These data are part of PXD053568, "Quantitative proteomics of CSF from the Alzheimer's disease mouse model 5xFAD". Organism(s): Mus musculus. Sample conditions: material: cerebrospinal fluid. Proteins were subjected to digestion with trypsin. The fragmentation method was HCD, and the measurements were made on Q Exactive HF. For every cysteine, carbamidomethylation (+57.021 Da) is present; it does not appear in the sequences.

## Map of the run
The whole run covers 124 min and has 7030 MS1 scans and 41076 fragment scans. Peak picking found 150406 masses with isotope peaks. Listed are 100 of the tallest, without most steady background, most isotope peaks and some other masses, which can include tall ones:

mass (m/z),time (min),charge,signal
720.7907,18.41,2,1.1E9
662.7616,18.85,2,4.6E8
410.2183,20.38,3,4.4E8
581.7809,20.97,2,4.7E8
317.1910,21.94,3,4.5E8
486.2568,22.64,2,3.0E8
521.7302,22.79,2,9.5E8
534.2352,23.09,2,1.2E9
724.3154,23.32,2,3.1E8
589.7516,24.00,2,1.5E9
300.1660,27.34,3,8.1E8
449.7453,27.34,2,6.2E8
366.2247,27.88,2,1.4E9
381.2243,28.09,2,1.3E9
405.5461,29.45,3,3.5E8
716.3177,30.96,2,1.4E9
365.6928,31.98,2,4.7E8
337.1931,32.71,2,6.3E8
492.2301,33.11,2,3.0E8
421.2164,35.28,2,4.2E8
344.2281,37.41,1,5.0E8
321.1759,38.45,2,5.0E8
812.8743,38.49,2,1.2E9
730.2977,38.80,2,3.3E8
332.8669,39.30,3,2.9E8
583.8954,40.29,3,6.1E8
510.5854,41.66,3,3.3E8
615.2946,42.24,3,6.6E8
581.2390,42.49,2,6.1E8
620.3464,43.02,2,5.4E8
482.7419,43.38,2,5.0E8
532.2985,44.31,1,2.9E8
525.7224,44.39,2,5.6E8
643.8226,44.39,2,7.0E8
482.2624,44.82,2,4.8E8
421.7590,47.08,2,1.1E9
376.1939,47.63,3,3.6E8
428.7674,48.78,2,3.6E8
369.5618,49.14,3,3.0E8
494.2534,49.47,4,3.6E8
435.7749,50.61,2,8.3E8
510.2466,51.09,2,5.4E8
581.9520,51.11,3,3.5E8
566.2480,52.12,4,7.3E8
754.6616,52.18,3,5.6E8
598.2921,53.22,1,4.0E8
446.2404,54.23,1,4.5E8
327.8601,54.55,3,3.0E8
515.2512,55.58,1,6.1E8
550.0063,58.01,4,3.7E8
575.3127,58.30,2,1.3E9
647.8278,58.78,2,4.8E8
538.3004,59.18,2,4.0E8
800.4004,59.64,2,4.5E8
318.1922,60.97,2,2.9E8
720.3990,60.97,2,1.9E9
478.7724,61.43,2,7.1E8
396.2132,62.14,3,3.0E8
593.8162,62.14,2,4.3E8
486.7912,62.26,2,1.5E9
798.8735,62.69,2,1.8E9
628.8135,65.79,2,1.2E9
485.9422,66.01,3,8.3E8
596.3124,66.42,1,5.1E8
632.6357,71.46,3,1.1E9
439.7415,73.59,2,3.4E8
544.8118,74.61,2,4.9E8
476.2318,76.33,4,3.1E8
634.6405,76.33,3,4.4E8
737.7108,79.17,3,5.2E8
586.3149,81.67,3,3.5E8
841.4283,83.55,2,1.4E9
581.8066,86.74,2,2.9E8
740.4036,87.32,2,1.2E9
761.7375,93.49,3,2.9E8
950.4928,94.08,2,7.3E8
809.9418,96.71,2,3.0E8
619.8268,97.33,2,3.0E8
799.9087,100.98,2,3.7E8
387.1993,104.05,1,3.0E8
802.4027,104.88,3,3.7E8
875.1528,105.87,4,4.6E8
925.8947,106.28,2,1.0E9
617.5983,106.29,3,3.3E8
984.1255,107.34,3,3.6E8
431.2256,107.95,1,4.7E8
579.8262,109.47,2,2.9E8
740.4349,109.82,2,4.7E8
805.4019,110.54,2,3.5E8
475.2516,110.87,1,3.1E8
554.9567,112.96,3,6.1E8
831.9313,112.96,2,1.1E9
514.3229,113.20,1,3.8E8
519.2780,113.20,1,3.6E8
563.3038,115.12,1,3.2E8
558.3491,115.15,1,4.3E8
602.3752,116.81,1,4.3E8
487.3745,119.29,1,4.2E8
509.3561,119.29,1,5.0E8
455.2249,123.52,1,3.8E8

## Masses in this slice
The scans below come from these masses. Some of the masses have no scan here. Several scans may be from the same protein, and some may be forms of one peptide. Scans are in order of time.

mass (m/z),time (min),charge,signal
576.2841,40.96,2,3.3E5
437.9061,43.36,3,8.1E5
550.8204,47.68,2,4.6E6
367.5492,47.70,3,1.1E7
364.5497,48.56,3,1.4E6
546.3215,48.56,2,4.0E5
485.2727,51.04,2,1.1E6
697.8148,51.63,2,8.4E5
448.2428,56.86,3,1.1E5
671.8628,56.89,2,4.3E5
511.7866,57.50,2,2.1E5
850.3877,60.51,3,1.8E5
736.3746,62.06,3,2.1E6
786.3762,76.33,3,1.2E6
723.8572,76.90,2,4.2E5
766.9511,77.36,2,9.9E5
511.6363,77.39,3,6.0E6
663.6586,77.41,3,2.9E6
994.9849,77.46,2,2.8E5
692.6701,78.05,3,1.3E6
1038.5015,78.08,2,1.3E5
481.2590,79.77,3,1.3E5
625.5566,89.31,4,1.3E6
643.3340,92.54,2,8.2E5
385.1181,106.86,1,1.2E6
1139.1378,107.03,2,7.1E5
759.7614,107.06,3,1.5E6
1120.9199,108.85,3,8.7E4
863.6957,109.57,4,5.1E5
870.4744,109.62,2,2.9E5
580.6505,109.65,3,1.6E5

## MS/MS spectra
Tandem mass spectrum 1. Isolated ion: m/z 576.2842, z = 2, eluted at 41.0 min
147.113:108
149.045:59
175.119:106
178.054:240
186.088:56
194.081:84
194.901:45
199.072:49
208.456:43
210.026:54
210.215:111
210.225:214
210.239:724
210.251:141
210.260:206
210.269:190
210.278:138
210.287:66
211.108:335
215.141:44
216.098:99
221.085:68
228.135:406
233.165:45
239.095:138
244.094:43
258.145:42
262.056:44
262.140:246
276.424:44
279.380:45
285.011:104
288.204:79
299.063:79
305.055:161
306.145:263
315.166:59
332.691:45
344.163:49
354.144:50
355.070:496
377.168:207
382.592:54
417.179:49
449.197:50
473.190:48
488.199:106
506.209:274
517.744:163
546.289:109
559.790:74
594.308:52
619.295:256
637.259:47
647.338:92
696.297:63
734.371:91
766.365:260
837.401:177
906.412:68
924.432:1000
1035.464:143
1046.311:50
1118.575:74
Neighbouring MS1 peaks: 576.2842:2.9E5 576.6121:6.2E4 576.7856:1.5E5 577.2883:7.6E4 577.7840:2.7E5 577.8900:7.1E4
Assignments: 147.113 is y1; 211.108 is b2-NH3; 216.098 is internal-QS; 228.135 is b2; 262.140 is y2; 306.145 is internal-SAF; 315.166 is b3; 377.168 is y3; 473.190 is internal-IEDD; 488.199 is y4-H2O; 506.209 is y4; 517.744 is y9-H2O++; 619.295 is y5; 766.365 is y6; 837.401 is y7; 924.432 is y8; 1035.464 is y9-NH3
Rank 1: VQSAFIEDDK - very high
Protein: Epididymis-specific alpha-mannosidase (Man2b2, O54782)

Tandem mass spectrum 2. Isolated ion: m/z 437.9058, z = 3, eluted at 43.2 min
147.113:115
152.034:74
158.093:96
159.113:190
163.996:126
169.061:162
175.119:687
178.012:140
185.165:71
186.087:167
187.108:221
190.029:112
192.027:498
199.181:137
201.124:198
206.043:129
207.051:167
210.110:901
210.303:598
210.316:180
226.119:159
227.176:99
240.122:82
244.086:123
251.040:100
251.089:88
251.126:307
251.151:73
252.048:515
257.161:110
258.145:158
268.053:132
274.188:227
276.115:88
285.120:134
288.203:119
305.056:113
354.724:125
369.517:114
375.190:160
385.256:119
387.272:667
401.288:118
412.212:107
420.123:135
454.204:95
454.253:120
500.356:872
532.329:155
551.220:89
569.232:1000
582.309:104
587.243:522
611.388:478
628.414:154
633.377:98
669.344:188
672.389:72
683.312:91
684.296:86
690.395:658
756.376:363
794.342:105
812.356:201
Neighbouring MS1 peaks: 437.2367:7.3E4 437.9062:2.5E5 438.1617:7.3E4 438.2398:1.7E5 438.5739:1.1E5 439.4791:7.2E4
Assignments: 158.093 is y1-NH3; 169.061 is b2-H2O; 175.119 is y1; 257.161 is y2-NH3; 274.188 is y2; 285.120 is b5-H2O++; 354.724 is y6-NH3++; 387.272 is y3; 454.204 is b4-H2O; 500.356 is y4; 569.232 is b5-H2O; 587.243 is b5; 611.388 is y5-NH3; 628.414 is y5; 684.296 is b6; 794.342 is b7-H2O; 812.356 is b7
Rank 1: EGREDPQLLVR - very high
Protein: Acetylcholinesterase (Ache, P21836)

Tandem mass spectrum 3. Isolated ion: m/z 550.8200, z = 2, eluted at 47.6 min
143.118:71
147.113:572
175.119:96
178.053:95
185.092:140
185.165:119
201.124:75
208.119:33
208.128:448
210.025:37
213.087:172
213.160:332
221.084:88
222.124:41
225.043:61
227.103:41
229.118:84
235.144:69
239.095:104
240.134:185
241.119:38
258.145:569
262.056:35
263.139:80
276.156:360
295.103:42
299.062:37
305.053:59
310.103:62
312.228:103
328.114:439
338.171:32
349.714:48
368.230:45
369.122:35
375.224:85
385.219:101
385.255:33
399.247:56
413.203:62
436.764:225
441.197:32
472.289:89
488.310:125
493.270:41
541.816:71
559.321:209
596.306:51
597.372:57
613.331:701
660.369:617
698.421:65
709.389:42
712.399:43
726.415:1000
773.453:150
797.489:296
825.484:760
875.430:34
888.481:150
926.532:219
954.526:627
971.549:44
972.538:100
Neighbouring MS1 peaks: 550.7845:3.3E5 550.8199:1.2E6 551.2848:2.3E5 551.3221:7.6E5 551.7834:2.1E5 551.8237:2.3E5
Assignments: 147.113 is y1; 185.165 is internal-LV-CO; 201.124 is a2; 213.160 is internal-LV; 229.118 is b2; 258.145 is y2-H2O; 276.156 is y2; 375.224 is y3; 385.219 is b3; 436.764 is y7++; 488.310 is y4; 541.816 is parent-H2O++; 596.306 is b5-NH3; 613.331 is b5; 698.421 is a6; 709.389 is b6-NH3; 726.415 is b6; 797.489 is a7; 825.484 is b7; 926.532 is a8; 954.526 is b8
Rank 1: IDRLDLVEK - very high
Protein: Extracellular superoxide dismutase [Cu-Zn] (Sod3, O09164)

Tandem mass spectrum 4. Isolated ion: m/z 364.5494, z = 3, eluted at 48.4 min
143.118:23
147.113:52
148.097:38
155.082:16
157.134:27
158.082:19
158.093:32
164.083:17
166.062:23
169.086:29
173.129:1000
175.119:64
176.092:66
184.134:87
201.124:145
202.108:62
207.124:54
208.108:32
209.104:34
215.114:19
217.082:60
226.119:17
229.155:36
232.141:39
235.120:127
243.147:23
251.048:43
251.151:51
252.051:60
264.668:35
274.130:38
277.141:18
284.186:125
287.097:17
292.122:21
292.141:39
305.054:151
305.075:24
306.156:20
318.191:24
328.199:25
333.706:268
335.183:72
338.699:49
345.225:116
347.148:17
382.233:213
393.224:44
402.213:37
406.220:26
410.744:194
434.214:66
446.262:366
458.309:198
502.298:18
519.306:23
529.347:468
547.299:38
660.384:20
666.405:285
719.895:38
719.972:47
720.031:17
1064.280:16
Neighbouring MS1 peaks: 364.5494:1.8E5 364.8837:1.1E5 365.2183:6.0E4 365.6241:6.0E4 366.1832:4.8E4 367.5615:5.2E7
Assignments: 155.082 is internal-GP; 158.093 is y1-NH3; 173.129 is a2; 175.119 is y1; 201.124 is b2; 207.124 is internal-PH-CO; 209.104 is internal-HA; 215.114 is y2-NH3; 226.119 is internal-AGP; 232.141 is y2; 235.120 is internal-PH; 292.141 is internal-GPH; 306.156 is internal-PHA; 328.199 is y3-NH3; 333.706 is y6++; 345.225 is y3; 382.233 is y7++; 410.744 is y8++; 446.262 is y9++; 458.309 is y4; 529.347 is y5; 666.405 is y6
Rank 1: SLAGPHAILGR - very high
Protein: Extracellular superoxide dismutase [Cu-Zn] (Sod3, O09164)

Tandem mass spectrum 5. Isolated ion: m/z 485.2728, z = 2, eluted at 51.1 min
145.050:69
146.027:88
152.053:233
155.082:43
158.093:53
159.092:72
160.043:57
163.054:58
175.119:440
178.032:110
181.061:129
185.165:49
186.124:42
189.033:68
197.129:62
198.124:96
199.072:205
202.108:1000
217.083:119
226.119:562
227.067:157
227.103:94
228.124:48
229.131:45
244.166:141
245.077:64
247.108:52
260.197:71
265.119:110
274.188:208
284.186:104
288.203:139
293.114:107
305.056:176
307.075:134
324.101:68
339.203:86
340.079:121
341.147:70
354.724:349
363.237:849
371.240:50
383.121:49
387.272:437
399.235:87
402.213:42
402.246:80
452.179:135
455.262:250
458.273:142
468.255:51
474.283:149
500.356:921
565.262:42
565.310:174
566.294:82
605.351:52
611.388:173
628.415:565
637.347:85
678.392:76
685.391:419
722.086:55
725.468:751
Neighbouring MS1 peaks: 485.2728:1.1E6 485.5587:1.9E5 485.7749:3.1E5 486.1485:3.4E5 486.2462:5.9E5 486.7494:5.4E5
Against scan 2, this peptide measures about 342.16 Da lighter. Recurring here: scan 2's y1, y2, y3, y4 and y5. Moved by the same mass: scan 2's b5 to 245.077 (b2 here).
Assignments: 158.093 is y1-NH3; 175.119 is y1; 198.124 is internal-PQ-CO; 217.083 is a2; 226.119 is internal-PQ; 227.067 is b2-H2O; 245.077 is b2; 274.188 is y2; 339.203 is internal-PQL; 341.147 is internal-DPQ; 354.724 is y6-NH3++; 363.237 is y6++; 387.272 is y3; 452.179 is b4-H2O; 500.356 is y4; 565.262 is b5-H2O; 611.388 is y5-NH3; 628.415 is y5; 725.468 is y6
Rank 1: EDPQLLVR - very high
Protein: Acetylcholinesterase (Ache, P21836)

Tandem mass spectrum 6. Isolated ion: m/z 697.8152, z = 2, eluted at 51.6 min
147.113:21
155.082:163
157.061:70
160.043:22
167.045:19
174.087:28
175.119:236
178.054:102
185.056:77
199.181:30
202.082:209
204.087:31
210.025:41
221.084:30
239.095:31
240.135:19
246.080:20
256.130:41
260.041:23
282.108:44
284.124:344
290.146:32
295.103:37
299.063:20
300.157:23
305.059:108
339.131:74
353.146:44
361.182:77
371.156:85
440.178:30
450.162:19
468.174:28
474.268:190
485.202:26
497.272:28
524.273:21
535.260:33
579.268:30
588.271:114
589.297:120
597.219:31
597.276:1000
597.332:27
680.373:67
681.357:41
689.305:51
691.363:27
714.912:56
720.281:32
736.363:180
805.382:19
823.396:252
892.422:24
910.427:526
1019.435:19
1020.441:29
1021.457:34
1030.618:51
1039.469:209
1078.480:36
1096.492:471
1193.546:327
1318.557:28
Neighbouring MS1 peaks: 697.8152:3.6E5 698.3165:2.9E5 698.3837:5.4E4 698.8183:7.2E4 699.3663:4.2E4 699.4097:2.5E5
Assignments: 155.082 is internal-PG; 174.087 is a2; 175.119 is y1; 185.056 is b2-NH3; 202.082 is b2; 282.108 is b3-NH3; 284.124 is internal-PGE; 290.146 is y2; 300.157 is internal-DLA; 339.131 is b4-NH3; 361.182 is y3; 371.156 is internal-PGES; 468.174 is b5-NH3; 474.268 is y4; 485.202 is b5; 588.271 is y11-H2O++; 589.297 is y5; 597.276 is y11++; 689.305 is parent-NH3++; 736.363 is y6; 805.382 is y7-H2O; 823.396 is y7; 892.422 is y8-H2O; 910.427 is y8; 1021.457 is y9-H2O; 1039.469 is y9; 1078.480 is y10-H2O; 1096.492 is y10; 1193.546 is y11
Rank 1: SNPGESSFDLADR - very high
Protein: Extracellular superoxide dismutase [Cu-Zn] (Sod3, O09164)

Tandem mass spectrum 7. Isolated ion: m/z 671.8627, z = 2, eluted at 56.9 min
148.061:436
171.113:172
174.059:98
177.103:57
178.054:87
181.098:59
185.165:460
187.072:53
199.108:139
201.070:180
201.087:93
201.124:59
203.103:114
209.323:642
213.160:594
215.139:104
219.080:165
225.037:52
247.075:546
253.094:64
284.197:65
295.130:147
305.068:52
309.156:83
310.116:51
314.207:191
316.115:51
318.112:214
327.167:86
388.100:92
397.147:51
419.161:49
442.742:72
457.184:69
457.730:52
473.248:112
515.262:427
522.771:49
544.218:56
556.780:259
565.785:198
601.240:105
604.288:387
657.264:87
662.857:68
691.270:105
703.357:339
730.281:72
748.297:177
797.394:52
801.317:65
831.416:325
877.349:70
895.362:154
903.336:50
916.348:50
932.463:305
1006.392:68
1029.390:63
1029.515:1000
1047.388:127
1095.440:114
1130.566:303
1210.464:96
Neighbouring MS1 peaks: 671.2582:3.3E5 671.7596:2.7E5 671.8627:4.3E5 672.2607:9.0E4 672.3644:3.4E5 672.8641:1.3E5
Assignments: 171.113 is internal-TP-CO; 181.098 is internal-TP-H2O; 185.165 is a2; 199.108 is internal-TP; 203.103 is y2; 213.160 is b2; 215.139 is internal-LT; 309.156 is internal-PTQ-H2O; 314.207 is b3; 327.167 is internal-PTQ; 457.730 is y8-H2O++; 473.248 is y4; 515.262 is y9++; 556.780 is y10-H2O++; 565.785 is y10++; 604.288 is y5; 662.857 is parent-H2O++; 703.357 is y6; 831.416 is y7; 932.463 is y8; 1029.515 is y9; 1130.566 is y10
Rank 1: VLTPTQVMNRPS - very high
Protein: Phosphatidylethanolamine-binding protein 1 (Pebp1, P70296)

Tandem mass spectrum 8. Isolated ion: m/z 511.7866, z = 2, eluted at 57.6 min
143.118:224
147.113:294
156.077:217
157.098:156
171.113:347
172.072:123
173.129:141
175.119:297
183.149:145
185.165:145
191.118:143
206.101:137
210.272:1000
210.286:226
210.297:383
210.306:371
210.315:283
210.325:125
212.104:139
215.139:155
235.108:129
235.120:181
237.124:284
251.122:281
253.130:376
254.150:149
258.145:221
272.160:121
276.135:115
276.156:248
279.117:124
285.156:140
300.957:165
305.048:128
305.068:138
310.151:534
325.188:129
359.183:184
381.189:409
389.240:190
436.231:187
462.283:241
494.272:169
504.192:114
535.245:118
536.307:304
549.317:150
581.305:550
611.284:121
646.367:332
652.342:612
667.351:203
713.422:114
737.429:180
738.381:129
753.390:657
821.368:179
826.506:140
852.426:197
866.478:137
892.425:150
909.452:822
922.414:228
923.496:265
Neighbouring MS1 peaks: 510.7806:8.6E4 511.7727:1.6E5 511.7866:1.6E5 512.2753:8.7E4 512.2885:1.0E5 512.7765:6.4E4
Assignments: 156.077 is y1; 157.098 is b2; 235.120 is y2-H2O; 253.130 is y2; 254.150 is internal-GLT-H2O; 272.160 is internal-GLT; 310.151 is y3; 381.189 is y4; 494.272 is y5; 581.305 is y6; 652.342 is y7; 713.422 is b8; 753.390 is y8; 866.478 is y9; 923.496 is y10
Rank 1: VGLTASLAGPH - very high
Protein: Extracellular superoxide dismutase [Cu-Zn] (Sod3, O09164)

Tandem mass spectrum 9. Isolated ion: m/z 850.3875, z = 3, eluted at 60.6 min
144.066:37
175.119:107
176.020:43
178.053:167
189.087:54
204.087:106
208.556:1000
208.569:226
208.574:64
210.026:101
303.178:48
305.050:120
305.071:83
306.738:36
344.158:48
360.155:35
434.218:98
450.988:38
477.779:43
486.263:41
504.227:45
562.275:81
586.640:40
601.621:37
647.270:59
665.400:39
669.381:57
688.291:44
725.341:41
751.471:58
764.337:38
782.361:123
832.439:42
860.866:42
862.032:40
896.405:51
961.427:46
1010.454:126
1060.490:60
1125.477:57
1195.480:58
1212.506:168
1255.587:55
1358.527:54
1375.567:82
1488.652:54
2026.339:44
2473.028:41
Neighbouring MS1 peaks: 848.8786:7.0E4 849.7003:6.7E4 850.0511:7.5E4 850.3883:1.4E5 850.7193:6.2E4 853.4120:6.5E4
Assignments: 175.119 is y1; 189.087 is b2; 303.178 is y2; 344.158 is internal-SQQ; 434.218 is y3; 504.227 is b5; 562.275 is y4; 688.291 is y11++; 725.341 is y5; 782.361 is y6; 896.405 is y7; 961.427 is b9; 1010.454 is y8; 1060.490 is b10; 1125.477 is y9; 1195.480 is y10-NH3; 1212.506 is y10; 1375.567 is y11; 1488.652 is y12
Rank 1: TSSDLNSQQVLYSDNNGYQMQR via the M+1 peak - very high
Protein: Epididymis-specific alpha-mannosidase (Man2b2, O54782)

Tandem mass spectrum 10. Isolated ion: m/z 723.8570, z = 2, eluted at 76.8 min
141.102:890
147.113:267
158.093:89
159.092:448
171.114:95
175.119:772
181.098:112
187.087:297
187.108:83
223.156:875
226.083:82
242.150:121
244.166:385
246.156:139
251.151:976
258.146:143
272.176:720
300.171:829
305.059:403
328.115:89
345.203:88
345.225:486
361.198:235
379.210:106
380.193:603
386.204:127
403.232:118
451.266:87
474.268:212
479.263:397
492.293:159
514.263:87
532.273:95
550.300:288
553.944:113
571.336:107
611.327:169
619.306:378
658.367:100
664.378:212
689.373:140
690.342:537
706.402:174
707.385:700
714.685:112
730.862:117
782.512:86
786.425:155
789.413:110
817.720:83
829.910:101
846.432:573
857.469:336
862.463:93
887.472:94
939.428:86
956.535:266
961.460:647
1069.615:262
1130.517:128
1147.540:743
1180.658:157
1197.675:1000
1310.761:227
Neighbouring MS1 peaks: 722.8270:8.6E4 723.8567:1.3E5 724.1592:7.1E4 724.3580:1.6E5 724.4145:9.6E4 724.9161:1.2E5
Assignments: 147.113 is y1; 159.092 is immonium W; 258.146 is y2-NH3; 272.176 is a2; 300.171 is b2; 386.204 is y3-NH3; 403.232 is y3; 514.263 is y4-H2O; 532.273 is y4; 619.306 is y5; 690.342 is y6; 789.413 is y7; 846.432 is y8; 961.460 is y9; 1130.517 is y10-NH3; 1147.540 is y10
Rank 1: LWWDGVASEQQK - very high
Protein: Epididymis-specific alpha-mannosidase (Man2b2, O54782)

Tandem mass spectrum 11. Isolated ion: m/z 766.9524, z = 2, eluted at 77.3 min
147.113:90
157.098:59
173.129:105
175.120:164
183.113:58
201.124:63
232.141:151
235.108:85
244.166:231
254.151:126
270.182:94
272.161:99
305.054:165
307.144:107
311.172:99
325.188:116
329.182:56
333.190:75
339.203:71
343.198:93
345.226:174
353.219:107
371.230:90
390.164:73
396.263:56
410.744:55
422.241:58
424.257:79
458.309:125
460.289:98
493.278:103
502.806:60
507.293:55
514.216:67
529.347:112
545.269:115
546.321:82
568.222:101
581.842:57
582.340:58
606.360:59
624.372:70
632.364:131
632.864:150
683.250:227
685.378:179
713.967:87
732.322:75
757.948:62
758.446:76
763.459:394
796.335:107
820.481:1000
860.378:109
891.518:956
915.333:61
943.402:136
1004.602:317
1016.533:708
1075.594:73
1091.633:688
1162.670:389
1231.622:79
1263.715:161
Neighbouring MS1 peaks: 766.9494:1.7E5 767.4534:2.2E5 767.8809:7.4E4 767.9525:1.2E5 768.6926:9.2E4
Relative to scan 4, the neutral mass is about 441.26 Da heavier. Recurring here: that scan's y1, y2, y3, y4, y5 and y8++.
Assignments: 157.098 is b2; 173.129 is internal-SL-CO; 175.120 is y1; 183.113 is internal-SL-H2O; 201.124 is internal-SL; 232.141 is y2; 254.151 is internal-GLT-H2O; 270.182 is b3; 272.161 is internal-GLT; 329.182 is internal-SLAG; 339.203 is internal-LAGP; 343.198 is internal-GLTA; 345.226 is y3; 353.219 is b4-H2O; 371.230 is b4; 410.744 is y8++; 424.257 is b5-H2O; 458.309 is y4; 502.806 is y10++; 529.347 is y5; 546.321 is y11++; 581.842 is y12++; 582.340 is y12++ isotope; 624.372 is b7-H2O; 632.364 is y13++; 632.864 is y13++ isotope; 757.948 is parent-H2O++; 758.446 is parent-H2O++ isotope; 763.459 is y7; 820.481 is y8; 891.518 is y9; 1004.602 is y10; 1075.594 is b12; 1091.633 is y11; 1162.670 is y12; 1263.715 is y13
Rank 1: VGLTASLAGPHAILGR - very high
Protein: Extracellular superoxide dismutase [Cu-Zn] (Sod3, O09164)

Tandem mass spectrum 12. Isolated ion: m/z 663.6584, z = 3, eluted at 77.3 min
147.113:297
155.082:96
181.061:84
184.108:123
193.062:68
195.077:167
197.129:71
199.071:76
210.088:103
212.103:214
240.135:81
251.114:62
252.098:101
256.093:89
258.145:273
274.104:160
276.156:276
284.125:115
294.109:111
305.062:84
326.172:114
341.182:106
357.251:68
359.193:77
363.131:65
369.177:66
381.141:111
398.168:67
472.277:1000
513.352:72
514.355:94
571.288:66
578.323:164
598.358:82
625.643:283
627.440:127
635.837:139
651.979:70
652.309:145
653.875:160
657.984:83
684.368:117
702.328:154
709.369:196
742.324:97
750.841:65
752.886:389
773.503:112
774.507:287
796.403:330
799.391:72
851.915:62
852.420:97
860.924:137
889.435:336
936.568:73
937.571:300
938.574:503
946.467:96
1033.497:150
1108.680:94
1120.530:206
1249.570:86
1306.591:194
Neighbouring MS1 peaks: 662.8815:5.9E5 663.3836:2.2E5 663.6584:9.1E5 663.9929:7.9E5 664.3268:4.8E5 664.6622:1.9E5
Assignments: 147.113 is y1; 155.082 is internal-PG; 184.108 is a2; 195.077 is b2-NH3; 197.129 is internal-PV; 212.103 is b2; 251.114 is b3-H2O; 252.098 is b3-NH3; 256.093 is internal-GES-H2O; 258.145 is y2-H2O; 274.104 is internal-GES; 276.156 is y2; 284.125 is internal-PGE; 326.172 is internal-LDP; 381.141 is b4-NH3; 398.168 is b4; 472.277 is y4; 578.323 is y10++; 625.643 is y17+++; 635.837 is y11++; 657.984 is parent-NH3+++; 709.369 is y12++; 750.841 is b14-NH3++; 752.886 is y13++; 796.403 is y14++; 851.915 is y15-H2O++; 852.420 is y15-H2O++ isotope; 860.924 is y15++; 889.435 is y16++
Rank 1: NPGESSFDLADRLDPVEK - very high
Protein: Extracellular superoxide dismutase [Cu-Zn] (Sod3, O09164)

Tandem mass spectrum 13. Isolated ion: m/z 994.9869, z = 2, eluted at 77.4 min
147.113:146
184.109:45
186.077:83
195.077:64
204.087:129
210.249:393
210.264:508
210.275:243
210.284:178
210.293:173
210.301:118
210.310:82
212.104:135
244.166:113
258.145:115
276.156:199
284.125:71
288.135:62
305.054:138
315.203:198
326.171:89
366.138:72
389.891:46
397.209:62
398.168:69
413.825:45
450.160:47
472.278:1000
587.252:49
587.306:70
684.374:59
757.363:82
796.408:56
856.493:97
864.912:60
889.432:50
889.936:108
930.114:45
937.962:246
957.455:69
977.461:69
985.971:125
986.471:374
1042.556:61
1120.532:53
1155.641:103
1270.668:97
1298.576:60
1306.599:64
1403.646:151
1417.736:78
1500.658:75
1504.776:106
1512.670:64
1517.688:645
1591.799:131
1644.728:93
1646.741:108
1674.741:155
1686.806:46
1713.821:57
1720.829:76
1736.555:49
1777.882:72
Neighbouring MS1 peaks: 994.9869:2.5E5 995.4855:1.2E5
Same neutral mass as scan 12, in a different charge state and at about the same time. The peaks in common include that scan's b2, b4, y1, y2, y4, y14++ and y16++.
Assignments: 147.113 is y1; 184.109 is a2; 195.077 is b2-NH3; 212.104 is b2; 258.145 is y2-H2O; 276.156 is y2; 284.125 is internal-PGE; 326.171 is internal-LDP; 398.168 is b4; 472.278 is y4; 587.306 is y5; 796.408 is y14++; 856.493 is y7; 889.432 is y16++; 937.962 is y17++; 985.971 is parent-H2O++; 986.471 is parent-NH3++; 1042.556 is y9; 1155.641 is y10; 1270.668 is y11; 1417.736 is y12; 1500.658 is b14-NH3; 1504.776 is y13; 1517.688 is b14; 1591.799 is y14; 1713.821 is b16; 1720.829 is y15
Rank 1: NPGESSFDLADRLDPVEK - very high
Protein: Extracellular superoxide dismutase [Cu-Zn] (Sod3, O09164)

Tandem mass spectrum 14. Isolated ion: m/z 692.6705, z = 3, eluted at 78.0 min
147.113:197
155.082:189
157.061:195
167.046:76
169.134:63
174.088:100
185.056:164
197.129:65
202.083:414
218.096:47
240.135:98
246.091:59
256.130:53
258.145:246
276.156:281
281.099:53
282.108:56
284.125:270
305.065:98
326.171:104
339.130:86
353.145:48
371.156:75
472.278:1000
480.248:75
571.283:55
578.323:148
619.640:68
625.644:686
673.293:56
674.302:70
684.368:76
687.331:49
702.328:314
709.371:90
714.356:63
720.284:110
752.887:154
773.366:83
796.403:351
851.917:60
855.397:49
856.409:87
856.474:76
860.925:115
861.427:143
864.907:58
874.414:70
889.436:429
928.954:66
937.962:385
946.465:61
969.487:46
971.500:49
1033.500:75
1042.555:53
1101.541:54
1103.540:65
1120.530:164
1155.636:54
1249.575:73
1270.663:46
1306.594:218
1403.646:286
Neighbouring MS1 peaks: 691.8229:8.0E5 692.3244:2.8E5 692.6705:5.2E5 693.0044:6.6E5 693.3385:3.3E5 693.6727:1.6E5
Compared with scan 13, the neutral mass is about 87.03 Da heavier. The peaks in common include scan 13's y2, y4, y9, y10, y11, y14++, y16++ and y17++.
Assignments: 147.113 is y1; 155.082 is internal-PG; 169.134 is internal-PV-CO; 174.088 is a2; 185.056 is b2-NH3; 197.129 is internal-PV; 202.083 is b2; 258.145 is y2-H2O; 276.156 is y2; 282.108 is b3-NH3; 284.125 is internal-PGE; 326.171 is internal-LDP; 339.130 is b4-NH3; 371.156 is internal-PGES; 472.278 is y4; 578.323 is y10++; 625.644 is y17+++; 709.371 is y12++; 752.887 is y13++; 796.403 is y14++; 851.917 is y15-H2O++; 860.925 is y15++; 861.427 is y15++ isotope; 889.436 is y16++; 928.954 is y17-H2O++; 937.962 is y17++; 1042.555 is y9; 1155.636 is y10; 1270.663 is y11
Rank 1: SNPGESSFDLADRLDPVEK - very high
Protein: Extracellular superoxide dismutase [Cu-Zn] (Sod3, O09164)

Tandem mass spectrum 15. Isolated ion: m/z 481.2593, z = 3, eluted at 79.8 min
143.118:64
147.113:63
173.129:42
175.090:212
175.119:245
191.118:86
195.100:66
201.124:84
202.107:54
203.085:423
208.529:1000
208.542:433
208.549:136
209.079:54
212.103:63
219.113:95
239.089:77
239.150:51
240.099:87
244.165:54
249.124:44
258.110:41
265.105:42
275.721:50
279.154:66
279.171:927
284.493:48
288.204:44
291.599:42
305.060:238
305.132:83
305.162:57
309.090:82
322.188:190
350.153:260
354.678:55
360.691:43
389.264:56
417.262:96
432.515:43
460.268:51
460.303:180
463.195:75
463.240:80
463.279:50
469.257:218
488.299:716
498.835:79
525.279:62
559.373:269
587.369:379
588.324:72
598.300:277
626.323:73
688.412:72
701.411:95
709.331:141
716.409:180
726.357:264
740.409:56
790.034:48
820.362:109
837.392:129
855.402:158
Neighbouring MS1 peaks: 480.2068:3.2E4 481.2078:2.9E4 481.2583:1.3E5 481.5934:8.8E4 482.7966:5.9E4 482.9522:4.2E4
Assignments: 175.119 is y1; 305.162 is y2-NH3; 322.188 is y2; 354.678 is y5-H2O++; 389.264 is a3; 417.262 is b3; 460.303 is a4; 469.257 is y3; 488.299 is b4; 559.373 is a5; 587.369 is b5; 598.300 is y4; 688.412 is a6; 709.331 is y5-NH3; 716.409 is b6; 726.357 is y5; 837.392 is y6-H2O; 855.402 is y6
Rank 1: RFIAVEQEFFR - very high
Protein: Epididymis-specific alpha-mannosidase (Man2b2, O54782)

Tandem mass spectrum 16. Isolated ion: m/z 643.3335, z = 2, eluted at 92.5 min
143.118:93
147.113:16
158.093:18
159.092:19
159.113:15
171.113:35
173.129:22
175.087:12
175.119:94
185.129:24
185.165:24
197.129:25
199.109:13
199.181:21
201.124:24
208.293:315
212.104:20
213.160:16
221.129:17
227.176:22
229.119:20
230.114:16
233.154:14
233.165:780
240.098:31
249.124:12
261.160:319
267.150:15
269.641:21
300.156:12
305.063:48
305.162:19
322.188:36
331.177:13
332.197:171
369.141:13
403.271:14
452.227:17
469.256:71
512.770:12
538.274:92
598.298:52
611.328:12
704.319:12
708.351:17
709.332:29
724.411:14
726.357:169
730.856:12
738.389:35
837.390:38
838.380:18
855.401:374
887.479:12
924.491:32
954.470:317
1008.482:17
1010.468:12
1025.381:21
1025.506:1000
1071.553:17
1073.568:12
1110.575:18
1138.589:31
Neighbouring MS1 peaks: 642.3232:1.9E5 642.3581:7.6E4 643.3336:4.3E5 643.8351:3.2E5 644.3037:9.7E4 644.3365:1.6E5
Against scan 15, the neutral mass is about 156.10 Da lighter. Recurring here: that scan's y1, y2, y3, y4, y5 and y6. Shifted by that mass: scan 15's b3 to 261.160 (b2 here), b4 to 332.197 (b3 here).
Assignments: 143.118 is internal-AV-CO; 158.093 is y1-NH3; 171.113 is internal-AV; 175.119 is y1; 185.129 is internal-IA; 201.124 is internal-VE-CO; 229.119 is internal-VE; 233.165 is a2; 261.160 is b2; 300.156 is internal-AVE; 305.162 is y2-NH3; 322.188 is y2; 332.197 is b3; 452.227 is y3-NH3; 469.256 is y3; 598.298 is y4; 708.351 is y5-H2O; 709.332 is y5-NH3; 726.357 is y5; 837.390 is y6-H2O; 838.380 is y6-NH3; 855.401 is y6; 954.470 is y7; 1008.482 is y8-NH3; 1025.506 is y8; 1138.589 is y9
Rank 1: FIAVEQEFFR - very high
Protein: Epididymis-specific alpha-mannosidase (Man2b2, O54782)

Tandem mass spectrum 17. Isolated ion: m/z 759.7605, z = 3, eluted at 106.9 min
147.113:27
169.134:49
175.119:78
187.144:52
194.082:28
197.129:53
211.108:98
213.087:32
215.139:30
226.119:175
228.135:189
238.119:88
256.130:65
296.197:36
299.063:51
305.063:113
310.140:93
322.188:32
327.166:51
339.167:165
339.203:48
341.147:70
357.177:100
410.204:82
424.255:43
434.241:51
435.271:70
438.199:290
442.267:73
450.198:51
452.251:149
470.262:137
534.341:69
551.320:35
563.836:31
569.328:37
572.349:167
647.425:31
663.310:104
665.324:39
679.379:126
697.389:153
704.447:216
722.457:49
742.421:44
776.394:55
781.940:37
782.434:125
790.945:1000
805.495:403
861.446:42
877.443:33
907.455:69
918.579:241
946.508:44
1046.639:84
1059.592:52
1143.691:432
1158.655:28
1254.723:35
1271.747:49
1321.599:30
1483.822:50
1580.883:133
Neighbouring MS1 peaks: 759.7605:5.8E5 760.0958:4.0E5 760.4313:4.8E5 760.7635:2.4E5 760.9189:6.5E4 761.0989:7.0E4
Assignments: 175.119 is y1; 187.144 is internal-TL-CO; 197.129 is internal-TL-H2O; 211.108 is b2-NH3; 213.087 is internal-PD; 215.139 is internal-TL; 226.119 is internal-QP; 228.135 is b2; 238.119 is internal-PSA-H2O; 256.130 is internal-PSA; 310.140 is internal-PPD; 322.188 is y2; 339.203 is internal-PQI; 341.147 is internal-PDQ; 357.177 is internal-PSAT; 435.271 is y3; 438.199 is internal-PPDQ; 470.262 is internal-PSATL; 534.341 is y4; 563.836 is y10-NH3++; 572.349 is y10++; 647.425 is y5; 663.310 is internal-PPDQPQ; 679.379 is b7-H2O; 697.389 is b7; 704.447 is y6; 742.421 is y13++; 781.940 is y14-H2O++; 782.434 is y14-NH3++; 790.945 is y14++; 805.495 is y7; 918.579 is y8; 1046.639 is y9; 1143.691 is y10; 1254.723 is y11-NH3; 1271.747 is y11; 1483.822 is y13; 1580.883 is y14
Rank 1: VQPSATLPPDQPQITGLVLFR - very high
Protein: Extracellular superoxide dismutase [Cu-Zn] (Sod3, O09164)

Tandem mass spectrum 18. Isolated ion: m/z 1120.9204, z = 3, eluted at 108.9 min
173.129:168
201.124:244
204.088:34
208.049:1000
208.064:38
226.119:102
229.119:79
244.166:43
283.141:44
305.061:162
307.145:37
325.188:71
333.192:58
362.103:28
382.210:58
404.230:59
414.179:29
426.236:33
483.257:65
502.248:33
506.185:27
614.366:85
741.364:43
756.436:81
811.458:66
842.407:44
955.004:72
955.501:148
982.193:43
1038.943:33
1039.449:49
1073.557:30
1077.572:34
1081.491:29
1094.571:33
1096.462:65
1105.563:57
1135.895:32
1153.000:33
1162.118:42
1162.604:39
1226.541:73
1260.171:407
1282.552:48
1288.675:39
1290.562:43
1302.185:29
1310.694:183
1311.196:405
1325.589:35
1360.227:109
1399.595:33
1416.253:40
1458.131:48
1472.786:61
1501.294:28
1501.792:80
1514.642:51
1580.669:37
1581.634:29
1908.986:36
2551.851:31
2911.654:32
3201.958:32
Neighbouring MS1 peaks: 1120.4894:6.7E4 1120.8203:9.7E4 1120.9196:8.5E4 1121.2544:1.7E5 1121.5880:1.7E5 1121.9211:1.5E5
Assignments: 201.124 is a2; 229.119 is b2; 283.141 is internal-GPQ; 325.188 is internal-PQV; 333.192 is y2; 382.210 is internal-GPQV; 404.230 is y3; 414.179 is internal-MGPQ; 426.236 is internal-PQVT; 614.366 is y5; 741.364 is b7; 842.407 is b8; 955.004 is y17++; 955.501 is y17++ isotope; 1077.572 is y9; 1105.563 is y20++; 1162.118 is y21++; 1260.171 is y23++; 1302.185 is y24-NH3++; 1310.694 is y24++; 1311.196 is y24++ isotope; 1360.227 is y25++; 1472.786 is y27++; 1501.294 is y28++; 1501.792 is y28++ isotope; 1908.986 is y17
Rank 1: DIMGPQVTPVLSVDTRPVGYSASVYNPLAWK - high
Protein: Epididymis-specific alpha-mannosidase (Man2b2, O54782)

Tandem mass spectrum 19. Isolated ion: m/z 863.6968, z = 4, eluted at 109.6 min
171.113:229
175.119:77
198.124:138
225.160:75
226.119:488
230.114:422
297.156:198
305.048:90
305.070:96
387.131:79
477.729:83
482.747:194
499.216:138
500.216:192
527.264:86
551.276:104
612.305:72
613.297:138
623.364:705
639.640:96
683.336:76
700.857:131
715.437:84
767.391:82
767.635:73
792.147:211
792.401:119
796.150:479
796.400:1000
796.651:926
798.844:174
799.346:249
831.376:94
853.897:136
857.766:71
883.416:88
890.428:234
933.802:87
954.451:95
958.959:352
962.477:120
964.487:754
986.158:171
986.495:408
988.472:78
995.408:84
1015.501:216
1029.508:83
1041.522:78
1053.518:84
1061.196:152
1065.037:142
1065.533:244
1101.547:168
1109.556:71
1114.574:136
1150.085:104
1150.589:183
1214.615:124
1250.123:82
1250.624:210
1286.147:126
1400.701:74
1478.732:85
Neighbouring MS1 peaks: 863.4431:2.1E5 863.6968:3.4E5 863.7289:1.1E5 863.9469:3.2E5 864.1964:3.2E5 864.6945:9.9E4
Assignments: 171.113 is b2; 175.119 is y1; 297.156 is internal-PQA; 482.747 is y8++; 499.216 is internal-PQASD; 500.216 is internal-PQASD isotope; 551.276 is y9++; 623.364 is y5; 639.640 is y15+++; 700.857 is y11++; 796.150 is y28++++; 796.400 is y28++++ isotope; 796.651 is y28++++ 2nd isotope; 890.428 is y14++; 958.959 is y15++; 962.477 is y25+++; 964.487 is y8; 986.158 is y26+++; 986.495 is y26+++ isotope; 1015.501 is y16++; 1061.196 is y28+++; 1065.037 is y17++; 1065.533 is y17++ isotope; 1101.547 is y9; 1114.574 is y18++; 1150.085 is y19++; 1150.589 is y19++ isotope; 1250.123 is y21++; 1250.624 is y21++ isotope; 1400.701 is y11; 1478.732 is y26++
Rank 1: IGVPQASDLAAEAVVLHYTDWLHPEDPTHLR via the M+1 peak - very high
Protein: Acetylcholinesterase (Ache, P21836)

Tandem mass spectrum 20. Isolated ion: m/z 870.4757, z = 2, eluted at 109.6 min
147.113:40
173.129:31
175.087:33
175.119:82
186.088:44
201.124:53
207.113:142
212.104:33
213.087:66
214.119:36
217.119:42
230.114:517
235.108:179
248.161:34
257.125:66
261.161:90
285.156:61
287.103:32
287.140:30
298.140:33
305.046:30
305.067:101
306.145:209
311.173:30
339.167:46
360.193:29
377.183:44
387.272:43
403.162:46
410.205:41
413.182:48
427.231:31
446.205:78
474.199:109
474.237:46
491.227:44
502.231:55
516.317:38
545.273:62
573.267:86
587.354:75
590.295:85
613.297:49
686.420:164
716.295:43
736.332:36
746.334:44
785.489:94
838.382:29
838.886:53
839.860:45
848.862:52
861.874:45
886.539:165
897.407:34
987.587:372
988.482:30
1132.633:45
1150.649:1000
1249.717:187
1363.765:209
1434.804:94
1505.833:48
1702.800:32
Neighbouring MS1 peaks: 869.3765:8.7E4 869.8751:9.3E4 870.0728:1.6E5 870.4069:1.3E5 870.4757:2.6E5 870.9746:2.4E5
Assignments: 173.129 is internal-TV-CO; 175.119 is y1; 186.088 is internal-AN; 201.124 is internal-TV; 207.113 is a2; 214.119 is internal-NV; 235.108 is b2; 257.125 is internal-AAN; 285.156 is internal-ANV; 306.145 is b3; 377.183 is b4; 387.272 is y3; 474.199 is b5-NH3; 491.227 is b5; 516.317 is y4; 573.267 is b6-NH3; 587.354 is y5; 590.295 is b6; 686.420 is y6; 736.332 is b7-NH3; 785.489 is y7; 886.539 is y8; 987.587 is y9; 1132.633 is y10-H2O; 1150.649 is y10; 1249.717 is y11; 1363.765 is y12; 1434.804 is y13; 1505.833 is y14
Rank 1: AYAANVYTTVVAELVR - very high
Protein: Epididymis-specific alpha-mannosidase (Man2b2, O54782)

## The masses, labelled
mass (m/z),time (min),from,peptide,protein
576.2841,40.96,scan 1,VQSAFIEDDK,Man2b2
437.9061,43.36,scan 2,EGREDPQLLVR,Ache
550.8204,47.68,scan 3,IDRLDLVEK,Sod3
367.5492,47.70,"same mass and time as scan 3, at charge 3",IDRLDLVEK,Sod3
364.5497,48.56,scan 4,SLAGPHAILGR,Sod3
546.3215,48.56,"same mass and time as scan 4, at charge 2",SLAGPHAILGR,Sod3
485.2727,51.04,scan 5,EDPQLLVR,Ache
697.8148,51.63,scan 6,SNPGESSFDLADR,Sod3
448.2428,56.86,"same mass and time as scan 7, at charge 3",VLTPTQVMNRPS,Pebp1
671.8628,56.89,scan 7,VLTPTQVMNRPS,Pebp1
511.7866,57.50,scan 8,VGLTASLAGPH,Sod3
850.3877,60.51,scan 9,TSSDLNSQQVLYSDNNGYQMQR via the M+1 peak,Man2b2
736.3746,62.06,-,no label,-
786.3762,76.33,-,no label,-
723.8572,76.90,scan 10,LWWDGVASEQQK,Man2b2
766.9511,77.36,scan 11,VGLTASLAGPHAILGR,Sod3
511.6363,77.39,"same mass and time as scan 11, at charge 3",VGLTASLAGPHAILGR,Sod3
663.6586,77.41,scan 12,NPGESSFDLADRLDPVEK,Sod3
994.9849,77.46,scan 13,NPGESSFDLADRLDPVEK,Sod3
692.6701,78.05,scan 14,SNPGESSFDLADRLDPVEK,Sod3
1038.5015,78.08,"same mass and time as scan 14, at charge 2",SNPGESSFDLADRLDPVEK,Sod3
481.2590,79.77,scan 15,RFIAVEQEFFR,Man2b2
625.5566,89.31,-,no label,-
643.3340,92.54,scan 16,FIAVEQEFFR,Man2b2
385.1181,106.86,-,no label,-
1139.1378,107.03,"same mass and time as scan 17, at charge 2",VQPSATLPPDQPQITGLVLFR,Sod3
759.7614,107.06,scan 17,VQPSATLPPDQPQITGLVLFR,Sod3
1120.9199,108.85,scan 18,DIMGPQVTPVLSVDTRPVGYSASVYNPLAWK,Man2b2
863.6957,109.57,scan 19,IGVPQASDLAAEAVVLHYTDWLHPEDPTHLR via the M+1 peak,Ache
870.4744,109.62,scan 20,AYAANVYTTVVAELVR,Man2b2
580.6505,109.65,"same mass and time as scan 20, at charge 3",AYAANVYTTVVAELVR,Man2b2

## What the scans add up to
- Scans 1, 9, 10, 15, 16, 18 and 20: 7 peptides of Epididymis-specific alpha-mannosidase (Man2b2, O54782). These scans cover residues 51-66, 71-93, 468-498, 729-750 and 769-778 of its 1018 residues.
- Scans 2, 5 and 19: 3 peptides of Acetylcholinesterase (Ache, P21836). These scans cover residues 32-42 and 396-426 of its 614 residues.
- Scans 3, 4, 6, 8, 11, 12, 13, 14 and 17: 8 peptides of Extracellular superoxide dismutase [Cu-Zn] (Sod3, O09164). These scans cover residues 20-47, 79-99 and 175-190 of its 251 residues.